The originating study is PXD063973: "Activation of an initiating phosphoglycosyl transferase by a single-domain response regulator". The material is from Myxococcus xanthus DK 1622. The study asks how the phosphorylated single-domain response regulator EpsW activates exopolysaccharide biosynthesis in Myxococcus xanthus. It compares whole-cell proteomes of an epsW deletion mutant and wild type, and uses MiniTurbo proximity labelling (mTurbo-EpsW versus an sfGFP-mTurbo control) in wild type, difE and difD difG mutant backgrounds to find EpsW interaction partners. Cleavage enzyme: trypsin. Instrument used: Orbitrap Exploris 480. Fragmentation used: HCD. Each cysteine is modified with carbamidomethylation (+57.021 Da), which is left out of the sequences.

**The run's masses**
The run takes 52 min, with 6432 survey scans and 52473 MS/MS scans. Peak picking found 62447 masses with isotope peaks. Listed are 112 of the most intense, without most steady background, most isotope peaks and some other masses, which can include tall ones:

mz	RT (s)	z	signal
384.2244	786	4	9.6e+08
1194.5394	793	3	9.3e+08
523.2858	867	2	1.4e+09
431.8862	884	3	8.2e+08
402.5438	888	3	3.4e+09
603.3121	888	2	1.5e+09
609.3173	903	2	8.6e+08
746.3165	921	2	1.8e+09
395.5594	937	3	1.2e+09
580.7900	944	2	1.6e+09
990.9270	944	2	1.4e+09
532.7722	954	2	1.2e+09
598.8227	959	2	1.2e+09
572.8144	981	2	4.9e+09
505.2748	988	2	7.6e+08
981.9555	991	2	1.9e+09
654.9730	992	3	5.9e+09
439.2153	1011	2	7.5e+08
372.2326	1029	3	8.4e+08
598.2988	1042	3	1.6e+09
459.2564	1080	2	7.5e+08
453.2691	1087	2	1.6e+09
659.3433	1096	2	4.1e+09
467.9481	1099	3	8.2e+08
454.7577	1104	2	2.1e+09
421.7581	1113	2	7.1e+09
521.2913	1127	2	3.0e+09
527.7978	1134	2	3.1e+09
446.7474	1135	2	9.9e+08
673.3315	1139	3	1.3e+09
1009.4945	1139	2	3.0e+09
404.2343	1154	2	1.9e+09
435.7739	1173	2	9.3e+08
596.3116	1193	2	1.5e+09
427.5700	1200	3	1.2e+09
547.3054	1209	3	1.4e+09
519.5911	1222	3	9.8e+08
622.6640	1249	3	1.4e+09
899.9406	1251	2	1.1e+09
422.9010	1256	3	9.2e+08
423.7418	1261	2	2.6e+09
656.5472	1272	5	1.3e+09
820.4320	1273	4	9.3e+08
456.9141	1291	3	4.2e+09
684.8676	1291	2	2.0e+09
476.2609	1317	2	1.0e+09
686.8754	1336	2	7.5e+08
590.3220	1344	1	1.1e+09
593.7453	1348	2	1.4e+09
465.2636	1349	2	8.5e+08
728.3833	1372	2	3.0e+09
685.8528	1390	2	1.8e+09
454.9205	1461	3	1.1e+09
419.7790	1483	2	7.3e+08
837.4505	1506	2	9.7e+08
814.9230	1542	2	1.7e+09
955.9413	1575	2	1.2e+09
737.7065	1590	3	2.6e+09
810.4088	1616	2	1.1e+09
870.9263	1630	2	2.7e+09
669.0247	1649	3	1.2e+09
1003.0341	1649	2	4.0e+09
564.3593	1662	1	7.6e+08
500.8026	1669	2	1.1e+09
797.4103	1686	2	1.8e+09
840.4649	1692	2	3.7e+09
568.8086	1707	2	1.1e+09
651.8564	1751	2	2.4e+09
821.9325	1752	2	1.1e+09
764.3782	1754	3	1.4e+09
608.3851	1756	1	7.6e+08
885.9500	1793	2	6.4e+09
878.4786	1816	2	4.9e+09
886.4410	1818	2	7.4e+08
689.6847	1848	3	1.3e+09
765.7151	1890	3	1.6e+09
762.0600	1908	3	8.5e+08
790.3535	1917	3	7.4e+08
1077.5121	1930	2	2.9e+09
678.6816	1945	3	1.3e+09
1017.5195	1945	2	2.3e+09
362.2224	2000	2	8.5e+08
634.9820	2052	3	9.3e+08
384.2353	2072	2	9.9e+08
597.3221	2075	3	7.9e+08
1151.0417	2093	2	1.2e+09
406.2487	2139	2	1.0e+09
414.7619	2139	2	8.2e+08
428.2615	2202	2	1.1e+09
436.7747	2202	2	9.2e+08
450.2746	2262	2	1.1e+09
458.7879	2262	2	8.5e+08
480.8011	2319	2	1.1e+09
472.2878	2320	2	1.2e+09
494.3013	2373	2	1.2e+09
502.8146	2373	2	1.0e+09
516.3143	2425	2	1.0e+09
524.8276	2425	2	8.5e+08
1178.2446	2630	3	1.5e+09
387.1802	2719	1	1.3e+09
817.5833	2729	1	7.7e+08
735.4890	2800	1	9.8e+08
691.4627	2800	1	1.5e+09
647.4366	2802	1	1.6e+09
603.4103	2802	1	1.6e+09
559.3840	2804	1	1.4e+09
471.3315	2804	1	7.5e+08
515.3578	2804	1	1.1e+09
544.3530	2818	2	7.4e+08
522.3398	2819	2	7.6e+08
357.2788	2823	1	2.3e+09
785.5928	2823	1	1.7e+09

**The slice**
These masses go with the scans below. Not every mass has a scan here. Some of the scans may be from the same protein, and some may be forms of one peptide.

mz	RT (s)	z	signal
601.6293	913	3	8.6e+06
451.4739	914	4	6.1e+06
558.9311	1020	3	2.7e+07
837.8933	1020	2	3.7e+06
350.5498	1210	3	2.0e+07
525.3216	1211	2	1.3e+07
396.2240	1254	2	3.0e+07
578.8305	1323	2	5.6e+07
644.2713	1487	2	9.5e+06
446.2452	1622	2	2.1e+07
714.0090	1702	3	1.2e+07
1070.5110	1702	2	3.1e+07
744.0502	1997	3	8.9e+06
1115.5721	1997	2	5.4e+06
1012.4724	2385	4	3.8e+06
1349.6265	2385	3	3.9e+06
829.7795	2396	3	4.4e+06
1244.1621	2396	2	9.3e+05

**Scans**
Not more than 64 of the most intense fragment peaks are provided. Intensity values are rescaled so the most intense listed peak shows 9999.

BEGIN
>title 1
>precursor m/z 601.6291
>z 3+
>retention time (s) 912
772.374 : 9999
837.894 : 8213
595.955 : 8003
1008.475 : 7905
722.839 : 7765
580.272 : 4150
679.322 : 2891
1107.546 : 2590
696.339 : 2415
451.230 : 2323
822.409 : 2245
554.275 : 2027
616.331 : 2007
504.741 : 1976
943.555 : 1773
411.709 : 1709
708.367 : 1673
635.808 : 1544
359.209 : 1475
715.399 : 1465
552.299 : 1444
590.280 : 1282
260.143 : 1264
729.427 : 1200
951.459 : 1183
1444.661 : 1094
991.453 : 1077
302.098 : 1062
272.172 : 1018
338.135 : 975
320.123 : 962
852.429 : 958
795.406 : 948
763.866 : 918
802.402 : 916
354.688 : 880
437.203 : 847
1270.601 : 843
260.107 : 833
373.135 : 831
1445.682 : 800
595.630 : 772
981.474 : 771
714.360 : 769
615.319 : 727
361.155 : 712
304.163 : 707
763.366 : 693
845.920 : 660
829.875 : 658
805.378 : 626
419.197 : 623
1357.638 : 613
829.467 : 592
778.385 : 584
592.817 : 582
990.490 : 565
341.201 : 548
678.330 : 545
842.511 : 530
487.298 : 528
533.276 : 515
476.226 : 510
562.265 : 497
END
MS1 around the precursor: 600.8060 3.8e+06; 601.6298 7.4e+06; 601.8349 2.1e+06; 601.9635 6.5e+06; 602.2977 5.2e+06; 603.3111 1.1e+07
Annotated peaks:
304.163,y2
451.230,y3
580.272,y4
708.367,y5
354.688,y5²⁺
822.409,y6
411.709,y6²⁺
951.459,y7
476.226,y7²⁺
1008.475,y8
504.741,y8²⁺
1107.546,y9
554.275,y9²⁺
1270.601,y10
635.808,y10²⁺
1357.638,y11
679.322,y11²⁺
1444.661,y12
722.839,y12²⁺
772.374,y13²⁺
837.894,y14²⁺
260.143,b2
359.209,b3
533.276,b5
696.339,b6
795.406,b7
852.429,b8
981.474,b9
562.265,y4-H2O
805.378,y6-NH3
991.453,y8-NH3
763.366,y13-H2O²⁺
763.866,y13-NH3²⁺
341.201,b3-H2O
678.330,b6-H2O
778.385,b7-NH3
595.630,parent-H2O³⁺
595.955,parent-NH3³⁺
320.123,internal SSY-H2O
338.135,internal SSY
437.203,internal VSSY
Top hit: KMVSSYVGENKEFER, 99%
Another precursor seems to contribute: VCTLLEKPSR (2+), giving b2 260.107, b3 361.155, y4 487.298, y6 729.427, y7 842.511, y8 943.555

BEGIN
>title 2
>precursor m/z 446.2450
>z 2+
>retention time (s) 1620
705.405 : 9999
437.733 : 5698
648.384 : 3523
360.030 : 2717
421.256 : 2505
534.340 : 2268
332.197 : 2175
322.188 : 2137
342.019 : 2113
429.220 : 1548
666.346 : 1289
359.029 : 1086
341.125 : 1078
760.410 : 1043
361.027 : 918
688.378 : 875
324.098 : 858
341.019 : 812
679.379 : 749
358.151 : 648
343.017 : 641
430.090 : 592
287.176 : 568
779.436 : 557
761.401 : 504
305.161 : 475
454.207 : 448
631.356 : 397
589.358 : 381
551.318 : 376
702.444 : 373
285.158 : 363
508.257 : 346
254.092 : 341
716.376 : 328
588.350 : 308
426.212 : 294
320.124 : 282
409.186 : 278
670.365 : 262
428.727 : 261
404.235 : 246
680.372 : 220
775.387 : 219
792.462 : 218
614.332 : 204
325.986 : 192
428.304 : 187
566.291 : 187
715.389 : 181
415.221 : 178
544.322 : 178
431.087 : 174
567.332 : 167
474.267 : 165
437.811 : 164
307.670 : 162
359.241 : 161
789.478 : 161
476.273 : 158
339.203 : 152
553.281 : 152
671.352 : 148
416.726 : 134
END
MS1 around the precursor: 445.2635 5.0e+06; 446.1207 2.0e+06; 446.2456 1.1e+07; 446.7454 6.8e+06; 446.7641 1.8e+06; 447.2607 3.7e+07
Annotated peaks:
322.188,y2
421.256,y3
534.340,y4
648.384,y5
705.405,y6
358.151,b3
305.161,y2-NH3
631.356,y5-NH3
688.378,y6-NH3
341.125,b3-NH3
454.207,b4-NH3
553.281,b5-NH3
437.733,parent-NH3²⁺
285.158,internal GNL
Top hit: WGNLVFR, 99%

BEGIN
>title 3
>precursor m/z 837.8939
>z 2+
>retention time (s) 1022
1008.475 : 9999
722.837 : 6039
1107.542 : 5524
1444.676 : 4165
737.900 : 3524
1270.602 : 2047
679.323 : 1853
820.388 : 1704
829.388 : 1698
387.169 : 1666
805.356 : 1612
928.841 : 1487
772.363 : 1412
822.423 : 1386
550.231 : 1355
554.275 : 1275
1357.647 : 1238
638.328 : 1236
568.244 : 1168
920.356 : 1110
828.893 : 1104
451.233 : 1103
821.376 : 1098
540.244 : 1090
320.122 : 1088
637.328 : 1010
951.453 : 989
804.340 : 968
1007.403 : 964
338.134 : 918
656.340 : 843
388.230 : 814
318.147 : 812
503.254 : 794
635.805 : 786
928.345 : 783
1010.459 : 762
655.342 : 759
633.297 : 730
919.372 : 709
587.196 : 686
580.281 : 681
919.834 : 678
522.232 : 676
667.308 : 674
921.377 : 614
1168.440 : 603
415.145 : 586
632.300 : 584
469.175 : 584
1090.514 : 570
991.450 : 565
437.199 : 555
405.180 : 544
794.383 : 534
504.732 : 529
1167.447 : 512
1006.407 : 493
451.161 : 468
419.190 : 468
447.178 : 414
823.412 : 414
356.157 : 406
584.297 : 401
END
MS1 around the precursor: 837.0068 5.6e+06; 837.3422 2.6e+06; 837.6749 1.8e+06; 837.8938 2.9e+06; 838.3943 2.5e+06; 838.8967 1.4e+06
Relative to scan 1, this peptide measures about 128.09 Da lighter. The peaks in common include scan 1's y9²⁺, y10, y10²⁺, y11, y11²⁺, y12, y12²⁺ and y13²⁺. Shifted by that mass: that scan's b5 to 405.180 (b4 here), b6 to 568.244 (b5 here), b7 to 667.308 (b6 here).
Annotated peaks:
451.233,y3
580.281,y4
822.423,y6
951.453,y7
1008.475,y8
504.732,y8²⁺
1107.542,y9
554.275,y9²⁺
1270.602,y10
635.805,y10²⁺
1357.647,y11
679.323,y11²⁺
1444.676,y12
722.837,y12²⁺
772.363,y13²⁺
318.147,b3
405.180,b4
568.244,b5
667.308,b6
991.450,y8-NH3
1090.514,y9-NH3
387.169,b4-H2O
550.231,b5-H2O
828.893,parent-H2O²⁺
829.388,parent-NH3²⁺
320.122,internal SSY-H2O
338.134,internal SSY
437.199,internal VSSY
Top hit: MVSSYVGENKEFER, 99%
Another precursor seems to contribute: TGTNPLAPDSDGDTCSDGDEDVNR (3+), giving y3 388.230, y4 503.254, y5 632.300, b7 655.342, y8 919.372, y9 1006.407

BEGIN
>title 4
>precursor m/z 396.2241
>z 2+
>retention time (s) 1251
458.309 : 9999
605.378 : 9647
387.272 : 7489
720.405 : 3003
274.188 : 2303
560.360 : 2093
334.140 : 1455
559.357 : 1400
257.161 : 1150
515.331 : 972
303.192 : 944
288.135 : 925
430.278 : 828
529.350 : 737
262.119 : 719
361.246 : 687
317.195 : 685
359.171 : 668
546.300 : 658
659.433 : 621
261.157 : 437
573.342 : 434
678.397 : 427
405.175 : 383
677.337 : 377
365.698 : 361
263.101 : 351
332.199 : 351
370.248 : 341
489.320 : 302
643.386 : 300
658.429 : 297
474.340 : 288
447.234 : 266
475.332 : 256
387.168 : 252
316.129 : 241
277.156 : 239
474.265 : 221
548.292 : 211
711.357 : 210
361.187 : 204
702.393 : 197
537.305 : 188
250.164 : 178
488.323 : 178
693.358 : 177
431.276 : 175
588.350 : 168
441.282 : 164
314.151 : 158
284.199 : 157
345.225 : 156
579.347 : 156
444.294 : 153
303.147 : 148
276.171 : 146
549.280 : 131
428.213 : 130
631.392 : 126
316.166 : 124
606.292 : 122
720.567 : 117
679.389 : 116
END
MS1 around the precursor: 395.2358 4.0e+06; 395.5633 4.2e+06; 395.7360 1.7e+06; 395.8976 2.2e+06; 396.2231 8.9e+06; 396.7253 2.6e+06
Annotated peaks:
274.188,y2
387.272,y3
458.309,y4
605.378,y5
303.192,y5²⁺
720.405,y6
334.140,b3
405.175,b4
257.161,y2-NH3
370.248,y3-NH3
441.282,y4-NH3
588.350,y5-NH3
702.393,y6-H2O
316.129,b3-H2O
387.168,b4-H2O
263.101,internal DF
284.199,internal AIV
332.199,internal FAI
Top hit: ADFAIVR, 85%

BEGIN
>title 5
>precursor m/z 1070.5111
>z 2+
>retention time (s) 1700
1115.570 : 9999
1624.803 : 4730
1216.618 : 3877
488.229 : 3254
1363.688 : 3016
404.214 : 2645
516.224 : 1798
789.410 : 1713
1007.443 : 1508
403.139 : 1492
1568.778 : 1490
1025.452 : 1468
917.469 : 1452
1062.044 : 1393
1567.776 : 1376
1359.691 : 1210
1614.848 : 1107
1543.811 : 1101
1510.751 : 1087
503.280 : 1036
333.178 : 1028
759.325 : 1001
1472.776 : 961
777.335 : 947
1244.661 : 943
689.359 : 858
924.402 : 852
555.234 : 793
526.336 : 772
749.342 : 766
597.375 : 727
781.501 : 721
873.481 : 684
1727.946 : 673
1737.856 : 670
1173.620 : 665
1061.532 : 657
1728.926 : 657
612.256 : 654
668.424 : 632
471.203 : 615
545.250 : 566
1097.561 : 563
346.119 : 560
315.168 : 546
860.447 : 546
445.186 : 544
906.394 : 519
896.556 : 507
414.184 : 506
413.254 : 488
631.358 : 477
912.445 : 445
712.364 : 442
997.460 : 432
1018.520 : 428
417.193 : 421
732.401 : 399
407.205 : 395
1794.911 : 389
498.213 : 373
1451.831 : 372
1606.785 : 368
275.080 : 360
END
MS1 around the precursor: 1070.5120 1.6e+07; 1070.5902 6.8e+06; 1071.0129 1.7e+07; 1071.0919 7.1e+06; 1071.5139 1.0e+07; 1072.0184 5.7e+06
Annotated peaks:
333.178,y3
404.214,y4
503.280,y5
789.410,y8
860.447,y9
917.469,y10
1018.520,y11
1115.570,y12
1216.618,y13
1363.688,y14
1510.751,y15
1567.776,y16
1624.803,y17
1794.911,y19
346.119,b4
403.139,b5
516.224,b6
777.335,b9
924.402,b10
1025.452,b11
315.168,y3-H2O
1097.561,y12-H2O
1606.785,y17-H2O
498.213,b6-H2O
555.234,b7-H2O
612.256,b8-H2O
759.325,b9-H2O
906.394,b10-H2O
1007.443,b11-H2O
488.229,a6
749.342,a9
997.460,a11
275.080,internal GGC
1568.778,y16 iso1
Top hit: AGGCGIGGFFTPTGAGTQVAEGK, 99%
Another precursor seems to contribute: KGQVLAALDASNVAISVEQAR (2+), giving b4 413.254, b5 526.336, b6 597.375, y6 689.359, y8 873.481, y11 1173.620, y12 1244.661, y13 1359.691, b15 1451.831, y14 1472.776, y15 1543.811, y16 1614.848

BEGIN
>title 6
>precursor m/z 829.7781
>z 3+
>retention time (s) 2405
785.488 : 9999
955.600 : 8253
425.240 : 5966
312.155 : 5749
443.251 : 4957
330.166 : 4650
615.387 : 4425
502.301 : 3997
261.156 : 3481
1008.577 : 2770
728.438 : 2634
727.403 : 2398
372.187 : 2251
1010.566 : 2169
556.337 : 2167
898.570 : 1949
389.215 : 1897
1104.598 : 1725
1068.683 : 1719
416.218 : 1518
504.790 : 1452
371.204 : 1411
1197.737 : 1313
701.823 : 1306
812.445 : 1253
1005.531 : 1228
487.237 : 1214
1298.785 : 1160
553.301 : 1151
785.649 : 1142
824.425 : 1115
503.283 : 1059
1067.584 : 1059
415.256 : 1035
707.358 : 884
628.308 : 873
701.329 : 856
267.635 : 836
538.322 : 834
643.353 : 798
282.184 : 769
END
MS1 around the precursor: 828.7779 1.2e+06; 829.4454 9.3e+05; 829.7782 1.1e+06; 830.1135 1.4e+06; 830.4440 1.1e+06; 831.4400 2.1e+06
Annotated peaks:
261.156,y2
389.215,y3
502.301,y4
615.387,y5
785.488,y7
898.570,y8
955.600,y9
1068.683,y10
1197.737,y11
1298.785,y12
330.166,b3
443.251,b4
556.337,b5
371.204,y3-H2O
372.187,y3-NH3
312.155,b3-H2O
425.240,b4-H2O
538.322,b5-H2O
415.256,a4
Top hit: DLTIISNNCGTTELGLGILLQNK, 99%

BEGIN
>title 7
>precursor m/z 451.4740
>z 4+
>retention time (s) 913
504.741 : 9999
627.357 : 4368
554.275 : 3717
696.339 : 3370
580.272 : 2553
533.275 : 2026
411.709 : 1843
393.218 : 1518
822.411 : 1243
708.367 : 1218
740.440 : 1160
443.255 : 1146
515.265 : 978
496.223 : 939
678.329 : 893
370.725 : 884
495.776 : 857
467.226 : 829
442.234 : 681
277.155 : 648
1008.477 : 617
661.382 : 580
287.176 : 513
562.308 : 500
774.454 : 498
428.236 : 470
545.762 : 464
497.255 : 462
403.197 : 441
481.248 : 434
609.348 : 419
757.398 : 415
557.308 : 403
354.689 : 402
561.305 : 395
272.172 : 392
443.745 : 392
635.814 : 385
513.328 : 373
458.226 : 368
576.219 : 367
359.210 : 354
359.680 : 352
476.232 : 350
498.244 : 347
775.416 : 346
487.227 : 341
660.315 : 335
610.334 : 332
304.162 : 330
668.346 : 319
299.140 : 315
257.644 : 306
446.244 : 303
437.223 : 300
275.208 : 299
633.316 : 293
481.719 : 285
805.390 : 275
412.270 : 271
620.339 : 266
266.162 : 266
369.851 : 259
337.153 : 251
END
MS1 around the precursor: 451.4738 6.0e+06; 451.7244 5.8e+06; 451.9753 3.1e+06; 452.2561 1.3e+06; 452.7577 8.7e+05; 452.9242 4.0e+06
The same neutral mass as scan 1, in a different charge state and at about the same time. Recurring here: that scan's y5, y5²⁺, y6, y6²⁺, y7²⁺, y8, y8²⁺ and y9²⁺.
Annotated peaks:
304.162,y2
580.272,y4
708.367,y5
354.689,y5²⁺
822.411,y6
411.709,y6²⁺
476.232,y7²⁺
1008.477,y8
504.741,y8²⁺
554.275,y9²⁺
369.851,y9³⁺
359.210,b3
446.244,b4
533.275,b5
696.339,b6
805.390,y6-NH3
403.197,y6-NH3²⁺
467.226,y7-H2O²⁺
496.223,y8-NH3²⁺
545.762,y9-NH3²⁺
428.236,b4-H2O
515.265,b5-H2O
678.329,b6-H2O
668.346,a6
Top hit: KMVSSYVGENKEFER, 99%

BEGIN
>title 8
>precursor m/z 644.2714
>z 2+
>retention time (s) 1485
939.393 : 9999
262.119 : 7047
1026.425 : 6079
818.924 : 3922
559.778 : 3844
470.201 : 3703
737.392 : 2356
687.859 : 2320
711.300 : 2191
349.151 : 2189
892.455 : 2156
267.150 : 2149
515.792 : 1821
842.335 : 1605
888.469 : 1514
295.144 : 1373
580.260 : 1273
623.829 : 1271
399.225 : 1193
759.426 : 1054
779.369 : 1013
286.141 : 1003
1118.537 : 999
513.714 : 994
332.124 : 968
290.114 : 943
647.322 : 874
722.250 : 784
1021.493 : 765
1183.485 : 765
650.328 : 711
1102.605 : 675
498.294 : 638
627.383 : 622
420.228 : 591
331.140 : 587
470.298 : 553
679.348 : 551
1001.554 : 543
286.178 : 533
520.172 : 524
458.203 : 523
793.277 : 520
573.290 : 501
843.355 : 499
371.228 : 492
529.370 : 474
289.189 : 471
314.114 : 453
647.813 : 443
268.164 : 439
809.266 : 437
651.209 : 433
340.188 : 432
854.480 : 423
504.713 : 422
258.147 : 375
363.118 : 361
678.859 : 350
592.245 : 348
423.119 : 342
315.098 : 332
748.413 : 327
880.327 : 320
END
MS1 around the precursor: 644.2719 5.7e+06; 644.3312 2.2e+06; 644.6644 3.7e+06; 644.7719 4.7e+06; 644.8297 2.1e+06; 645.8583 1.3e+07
Annotated peaks:
289.189,y3
420.228,y4
580.260,y5
711.300,y6
842.335,y7
939.393,y8
470.201,y8²⁺
1026.425,y9
513.714,y9²⁺
262.119,b2
349.151,b3
504.713,y9-H2O²⁺
331.140,b3-H2O
332.124,b3-NH3
363.118,internal CMA
423.119,internal MMC
520.172,internal PMMC
651.209,internal PMMCM
722.250,internal PMMCMA
Top hit: NFSPMMCMAAK, 99%

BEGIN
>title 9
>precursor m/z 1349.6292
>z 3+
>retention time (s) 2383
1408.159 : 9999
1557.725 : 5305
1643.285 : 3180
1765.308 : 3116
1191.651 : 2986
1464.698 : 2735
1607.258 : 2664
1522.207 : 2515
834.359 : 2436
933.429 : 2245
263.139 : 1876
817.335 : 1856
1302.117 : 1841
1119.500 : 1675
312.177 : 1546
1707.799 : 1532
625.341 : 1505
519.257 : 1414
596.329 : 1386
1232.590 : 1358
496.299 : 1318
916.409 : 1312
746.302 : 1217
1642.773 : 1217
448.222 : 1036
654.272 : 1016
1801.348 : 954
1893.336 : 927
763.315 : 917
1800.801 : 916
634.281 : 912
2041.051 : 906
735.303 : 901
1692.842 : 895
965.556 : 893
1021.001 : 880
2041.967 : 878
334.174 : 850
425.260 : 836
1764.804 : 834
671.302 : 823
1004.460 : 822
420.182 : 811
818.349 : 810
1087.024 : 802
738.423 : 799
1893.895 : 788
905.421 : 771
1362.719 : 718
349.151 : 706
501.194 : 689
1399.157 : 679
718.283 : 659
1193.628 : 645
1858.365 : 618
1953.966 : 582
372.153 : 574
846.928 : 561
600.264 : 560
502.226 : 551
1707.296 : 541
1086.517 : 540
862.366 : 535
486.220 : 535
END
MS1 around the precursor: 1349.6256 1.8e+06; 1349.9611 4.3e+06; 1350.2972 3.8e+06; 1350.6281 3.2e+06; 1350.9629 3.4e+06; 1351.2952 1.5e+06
Annotated peaks:
312.177,y2
425.260,y3
496.299,y4
625.341,y5
738.423,y6
965.556,y8
1191.651,y10
596.329,y10²⁺
1362.719,y12
1692.842,y15
846.928,y15²⁺
1953.966,y18
1021.001,y19²⁺
1086.517,y20²⁺
1302.117,y24²⁺
1408.159,y26²⁺
1464.698,y27²⁺
1522.207,y28²⁺
1557.725,y29²⁺
1607.258,y30²⁺
1642.773,y31²⁺
1707.296,y32²⁺
1764.804,y33²⁺
263.139,b2
334.174,b3
448.222,b4
519.257,b5
634.281,b6
763.315,b7
834.359,b8
933.429,b9
1004.460,b10
1119.500,b11
1232.590,b12
1399.157,y26-H2O²⁺
502.226,b5-NH3
746.302,b7-NH3
817.335,b8-NH3
916.409,b9-NH3
349.151,internal YAN
372.153,internal ANAD
1087.024,y20²⁺ iso1
1643.285,y31²⁺ iso1
1707.799,y32²⁺ iso1
1765.308,y33²⁺ iso1
Top hit: VYANADEAVADIPDGCTLMSGGFGLCGNPENLIEALHR, 99%

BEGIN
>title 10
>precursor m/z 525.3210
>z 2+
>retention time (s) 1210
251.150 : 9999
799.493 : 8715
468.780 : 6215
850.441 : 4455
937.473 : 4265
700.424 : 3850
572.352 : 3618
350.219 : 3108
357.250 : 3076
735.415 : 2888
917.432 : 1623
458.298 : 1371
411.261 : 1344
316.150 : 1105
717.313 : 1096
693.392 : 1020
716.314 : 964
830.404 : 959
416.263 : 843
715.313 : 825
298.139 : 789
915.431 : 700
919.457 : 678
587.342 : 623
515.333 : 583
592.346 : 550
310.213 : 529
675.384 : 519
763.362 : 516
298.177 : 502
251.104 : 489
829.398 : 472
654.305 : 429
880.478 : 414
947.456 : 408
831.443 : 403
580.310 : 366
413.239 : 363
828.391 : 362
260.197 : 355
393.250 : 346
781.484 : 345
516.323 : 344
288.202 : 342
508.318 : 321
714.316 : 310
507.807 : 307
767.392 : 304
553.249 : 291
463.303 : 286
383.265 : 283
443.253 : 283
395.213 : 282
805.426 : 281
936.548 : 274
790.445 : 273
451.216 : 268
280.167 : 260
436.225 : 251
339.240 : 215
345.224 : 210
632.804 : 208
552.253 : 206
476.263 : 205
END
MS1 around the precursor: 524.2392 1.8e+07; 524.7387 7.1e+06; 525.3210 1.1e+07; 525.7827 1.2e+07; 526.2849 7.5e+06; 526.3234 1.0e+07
Annotated peaks:
260.197,y2
357.250,y3
458.298,y4
587.342,y5
700.424,y6
799.493,y7
936.548,y8
468.780,y8²⁺
251.150,b2
350.219,b3
463.303,b4
592.346,b5
693.392,b6
790.445,b7
339.240,y3-H2O
781.484,y7-H2O
675.384,b6-H2O
443.253,internal VLET
Top hit: LHVLETPLK, 99%
Another precursor seems to contribute: LSDYGVQLR (2+), giving y2 288.202, b3 316.150, y3 416.263, y4 515.333, y5 572.352, y6 735.415, b7 763.362, y7 850.441, y8 937.473

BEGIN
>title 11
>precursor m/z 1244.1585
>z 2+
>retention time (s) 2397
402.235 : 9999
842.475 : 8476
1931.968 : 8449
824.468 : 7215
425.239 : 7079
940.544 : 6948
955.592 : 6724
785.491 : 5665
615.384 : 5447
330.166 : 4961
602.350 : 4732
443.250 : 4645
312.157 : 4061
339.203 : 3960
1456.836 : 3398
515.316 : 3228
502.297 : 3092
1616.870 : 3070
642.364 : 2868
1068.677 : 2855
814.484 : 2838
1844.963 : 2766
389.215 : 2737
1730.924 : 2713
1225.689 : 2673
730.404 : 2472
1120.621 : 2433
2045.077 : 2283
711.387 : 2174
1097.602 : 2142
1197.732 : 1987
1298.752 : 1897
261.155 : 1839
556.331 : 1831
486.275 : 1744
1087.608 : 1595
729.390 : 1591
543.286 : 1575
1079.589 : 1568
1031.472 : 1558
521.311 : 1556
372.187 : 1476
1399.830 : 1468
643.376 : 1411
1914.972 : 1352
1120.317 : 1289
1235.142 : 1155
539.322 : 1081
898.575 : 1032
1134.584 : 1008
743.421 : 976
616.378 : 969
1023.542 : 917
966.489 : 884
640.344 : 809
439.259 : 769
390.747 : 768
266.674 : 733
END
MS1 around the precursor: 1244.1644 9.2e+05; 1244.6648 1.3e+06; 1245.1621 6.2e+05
The same neutral mass as scan 6, in a different charge state and at about the same time. The peaks in common include scan 6's y3, y4, y5, y7, y8, y9, y10 and y11.
Annotated peaks:
261.155,y2
389.215,y3
502.297,y4
615.384,y5
785.491,y7
898.575,y8
955.592,y9
1068.677,y10
1197.732,y11
1298.752,y12
1399.830,y13
1456.836,y14
1616.870,y15
1730.924,y16
1844.963,y17
1931.968,y18
966.489,y18²⁺
2045.077,y19
1079.589,y20²⁺
330.166,b3
443.250,b4
556.331,b5
643.376,b6
1031.472,b9
372.187,y3-NH3
1914.972,y18-NH3
312.157,b3-H2O
425.239,b4-H2O
1235.142,parent-H2O²⁺
Top hit: DLTIISNNCGTTELGLGILLQNK, 99%

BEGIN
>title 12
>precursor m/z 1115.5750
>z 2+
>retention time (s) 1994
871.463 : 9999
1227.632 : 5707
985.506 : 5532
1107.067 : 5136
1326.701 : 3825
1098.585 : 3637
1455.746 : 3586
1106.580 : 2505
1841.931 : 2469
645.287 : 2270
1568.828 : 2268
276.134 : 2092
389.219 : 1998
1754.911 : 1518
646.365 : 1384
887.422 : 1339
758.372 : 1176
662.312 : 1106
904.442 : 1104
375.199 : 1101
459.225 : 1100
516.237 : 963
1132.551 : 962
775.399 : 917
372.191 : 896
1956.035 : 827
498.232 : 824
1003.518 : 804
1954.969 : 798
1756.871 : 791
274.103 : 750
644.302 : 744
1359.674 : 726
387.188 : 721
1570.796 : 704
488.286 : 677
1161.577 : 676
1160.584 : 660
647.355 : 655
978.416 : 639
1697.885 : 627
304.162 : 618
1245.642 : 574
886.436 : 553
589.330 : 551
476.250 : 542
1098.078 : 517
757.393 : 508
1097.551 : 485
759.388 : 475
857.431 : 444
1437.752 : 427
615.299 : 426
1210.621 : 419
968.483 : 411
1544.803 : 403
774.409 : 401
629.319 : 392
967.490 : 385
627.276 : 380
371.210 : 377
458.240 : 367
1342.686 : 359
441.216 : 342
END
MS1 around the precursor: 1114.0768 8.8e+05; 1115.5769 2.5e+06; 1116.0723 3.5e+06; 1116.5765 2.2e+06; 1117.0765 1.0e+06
Annotated peaks:
304.162,y2
375.199,y3
488.286,y4
589.330,y5
774.409,y7
871.463,y8
985.506,y9
1098.585,y10
1227.632,y11
1326.701,y12
1455.746,y13
1568.828,y14
1697.885,y15
1841.931,y17
276.134,b2
389.219,b3
476.250,b4
662.312,b6
775.399,b7
904.442,b8
1003.518,b9
1132.551,b10
1245.642,b11
1359.674,b12
629.319,y6-NH3
967.490,y9-H2O
968.483,y9-NH3
371.210,b3-H2O
372.191,b3-NH3
458.240,b4-H2O
459.225,b4-NH3
644.302,b6-H2O
645.287,b6-NH3
757.393,b7-H2O
758.372,b7-NH3
886.436,b8-H2O
887.422,b8-NH3
1107.067,parent-NH3²⁺
274.103,internal SGE
387.188,internal LSGE
Top hit: QFLSGELEVELNPQGTLAER, 99%

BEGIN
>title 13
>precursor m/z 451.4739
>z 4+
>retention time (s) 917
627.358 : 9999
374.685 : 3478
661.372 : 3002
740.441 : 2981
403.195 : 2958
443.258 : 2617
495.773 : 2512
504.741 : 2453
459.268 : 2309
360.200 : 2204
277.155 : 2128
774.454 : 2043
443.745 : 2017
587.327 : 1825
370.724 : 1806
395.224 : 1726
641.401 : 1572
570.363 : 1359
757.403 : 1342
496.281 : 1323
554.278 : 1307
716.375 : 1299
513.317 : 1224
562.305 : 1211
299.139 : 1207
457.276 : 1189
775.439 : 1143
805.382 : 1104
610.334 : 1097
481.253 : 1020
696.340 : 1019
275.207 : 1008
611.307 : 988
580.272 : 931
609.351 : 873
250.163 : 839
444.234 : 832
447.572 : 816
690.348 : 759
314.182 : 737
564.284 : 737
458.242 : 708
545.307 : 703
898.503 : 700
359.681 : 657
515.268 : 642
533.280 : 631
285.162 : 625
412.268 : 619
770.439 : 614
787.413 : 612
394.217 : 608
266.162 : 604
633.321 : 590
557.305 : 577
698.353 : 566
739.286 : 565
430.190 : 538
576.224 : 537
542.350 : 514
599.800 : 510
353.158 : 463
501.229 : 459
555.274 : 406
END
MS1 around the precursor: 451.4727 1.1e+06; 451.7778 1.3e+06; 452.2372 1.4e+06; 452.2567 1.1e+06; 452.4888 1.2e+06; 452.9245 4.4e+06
Same precursor as scan 7 and at about the same time. Shared peaks include scan 7's b5, b6, y4, y8²⁺ and y9²⁺.
Annotated peaks:
580.272,y4
504.741,y8²⁺
554.278,y9²⁺
533.280,b5
696.340,b6
690.348,y5-H2O
805.382,y6-NH3
403.195,y6-NH3²⁺
515.268,b5-H2O
Top hit: KMVSSYVGENKEFER, 90%

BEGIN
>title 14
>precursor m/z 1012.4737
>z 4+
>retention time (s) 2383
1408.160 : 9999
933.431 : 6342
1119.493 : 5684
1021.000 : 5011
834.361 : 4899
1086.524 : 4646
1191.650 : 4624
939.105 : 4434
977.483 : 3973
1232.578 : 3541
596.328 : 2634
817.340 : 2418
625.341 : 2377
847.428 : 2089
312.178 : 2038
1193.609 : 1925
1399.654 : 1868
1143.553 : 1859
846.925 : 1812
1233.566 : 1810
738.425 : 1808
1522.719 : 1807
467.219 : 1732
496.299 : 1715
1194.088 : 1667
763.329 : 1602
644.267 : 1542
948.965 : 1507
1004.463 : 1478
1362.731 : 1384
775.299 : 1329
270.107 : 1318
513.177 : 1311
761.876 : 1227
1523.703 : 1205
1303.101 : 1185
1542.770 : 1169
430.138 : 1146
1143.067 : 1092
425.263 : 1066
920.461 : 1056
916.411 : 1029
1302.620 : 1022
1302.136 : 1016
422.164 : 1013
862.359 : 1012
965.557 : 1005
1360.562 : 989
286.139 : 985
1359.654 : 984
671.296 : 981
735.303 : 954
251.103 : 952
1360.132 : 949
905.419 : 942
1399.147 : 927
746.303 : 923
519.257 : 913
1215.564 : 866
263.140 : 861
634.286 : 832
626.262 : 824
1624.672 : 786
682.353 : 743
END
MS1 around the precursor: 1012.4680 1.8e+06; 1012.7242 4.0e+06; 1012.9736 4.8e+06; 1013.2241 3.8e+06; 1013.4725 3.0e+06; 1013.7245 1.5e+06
The same neutral mass as scan 9, at another charge and at about the same time. The peaks in common include that scan's y8, y10, y10²⁺, y12, y15²⁺, y19²⁺, y20²⁺ and y26²⁺.
Annotated peaks:
312.178,y2
425.263,y3
496.299,y4
625.341,y5
738.425,y6
965.557,y8
1191.650,y10
596.328,y10²⁺
1362.731,y12
761.876,y13²⁺
846.925,y15²⁺
920.461,y16²⁺
948.965,y17²⁺
977.483,y18²⁺
1021.000,y19²⁺
1086.524,y20²⁺
1143.067,y21²⁺
1408.160,y26²⁺
939.105,y26³⁺
263.140,b2
519.257,b5
634.286,b6
763.329,b7
834.361,b8
933.431,b9
1004.463,b10
1119.493,b11
1232.578,b12
1399.147,y26-H2O²⁺
1399.654,y26-NH3²⁺
746.303,b7-NH3
817.340,b8-NH3
916.411,b9-NH3
1215.564,b12-NH3
270.107,internal PDG
286.139,internal VAD
430.138,internal PDGC
847.428,y15²⁺ iso1
Top hit: VYANADEAVADIPDGCTLMSGGFGLCGNPENLIEALHR, 99%

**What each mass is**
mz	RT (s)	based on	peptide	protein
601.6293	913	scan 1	KMVSSYVGENKEFER	3-oxoacid CoA-transferase family, subunit A (Q1D5V1)
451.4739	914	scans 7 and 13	KMVSSYVGENKEFER	3-oxoacid CoA-transferase family, subunit A (Q1D5V1)
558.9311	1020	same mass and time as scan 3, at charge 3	MVSSYVGENKEFER	3-oxoacid CoA-transferase family, subunit A (Q1D5V1)
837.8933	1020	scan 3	MVSSYVGENKEFER	3-oxoacid CoA-transferase family, subunit A (Q1D5V1)
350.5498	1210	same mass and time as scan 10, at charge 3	LHVLETPLK	3-oxoacid CoA-transferase family, subunit A (Q1D5V1)
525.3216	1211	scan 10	LHVLETPLK	3-oxoacid CoA-transferase family, subunit A (Q1D5V1)
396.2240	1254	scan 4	ADFAIVR	3-oxoacid CoA-transferase family, subunit A (Q1D5V1)
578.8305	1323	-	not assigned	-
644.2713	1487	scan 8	NFSPMMCMAAK	3-oxoacid CoA-transferase family, subunit A (Q1D5V1)
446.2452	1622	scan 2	WGNLVFR	3-oxoacid CoA-transferase family, subunit A (Q1D5V1)
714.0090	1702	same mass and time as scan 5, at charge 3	AGGCGIGGFFTPTGAGTQVAEGK	3-oxoacid CoA-transferase family, subunit A (Q1D5V1)
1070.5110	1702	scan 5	AGGCGIGGFFTPTGAGTQVAEGK	3-oxoacid CoA-transferase family, subunit A (Q1D5V1)
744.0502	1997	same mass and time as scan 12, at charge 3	QFLSGELEVELNPQGTLAER	3-oxoacid CoA-transferase family, subunit A (Q1D5V1)
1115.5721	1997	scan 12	QFLSGELEVELNPQGTLAER	3-oxoacid CoA-transferase family, subunit A (Q1D5V1)
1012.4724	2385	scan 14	VYANADEAVADIPDGCTLMSGGFGLCGNPENLIEALHR	3-oxoacid CoA-transferase family, subunit A (Q1D5V1)
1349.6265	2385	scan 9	VYANADEAVADIPDGCTLMSGGFGLCGNPENLIEALHR	3-oxoacid CoA-transferase family, subunit A (Q1D5V1)
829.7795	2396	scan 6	DLTIISNNCGTTELGLGILLQNK	3-oxoacid CoA-transferase family, subunit A (Q1D5V1)
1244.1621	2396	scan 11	DLTIISNNCGTTELGLGILLQNK	3-oxoacid CoA-transferase family, subunit A (Q1D5V1)

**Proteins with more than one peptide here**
- Scans 1, 2, 3, 4, 5, 6, 7, 8, 9, 10, 11, 12, 13 and 14: 10 peptides of 3-oxoacid CoA-transferase family, subunit A (MXAN_3790, Q1D5V1). These scans cover residues 4-41, 46-68, 72-106, 109-131, 140-155, 162-168 and 173-183 of its 232 residues.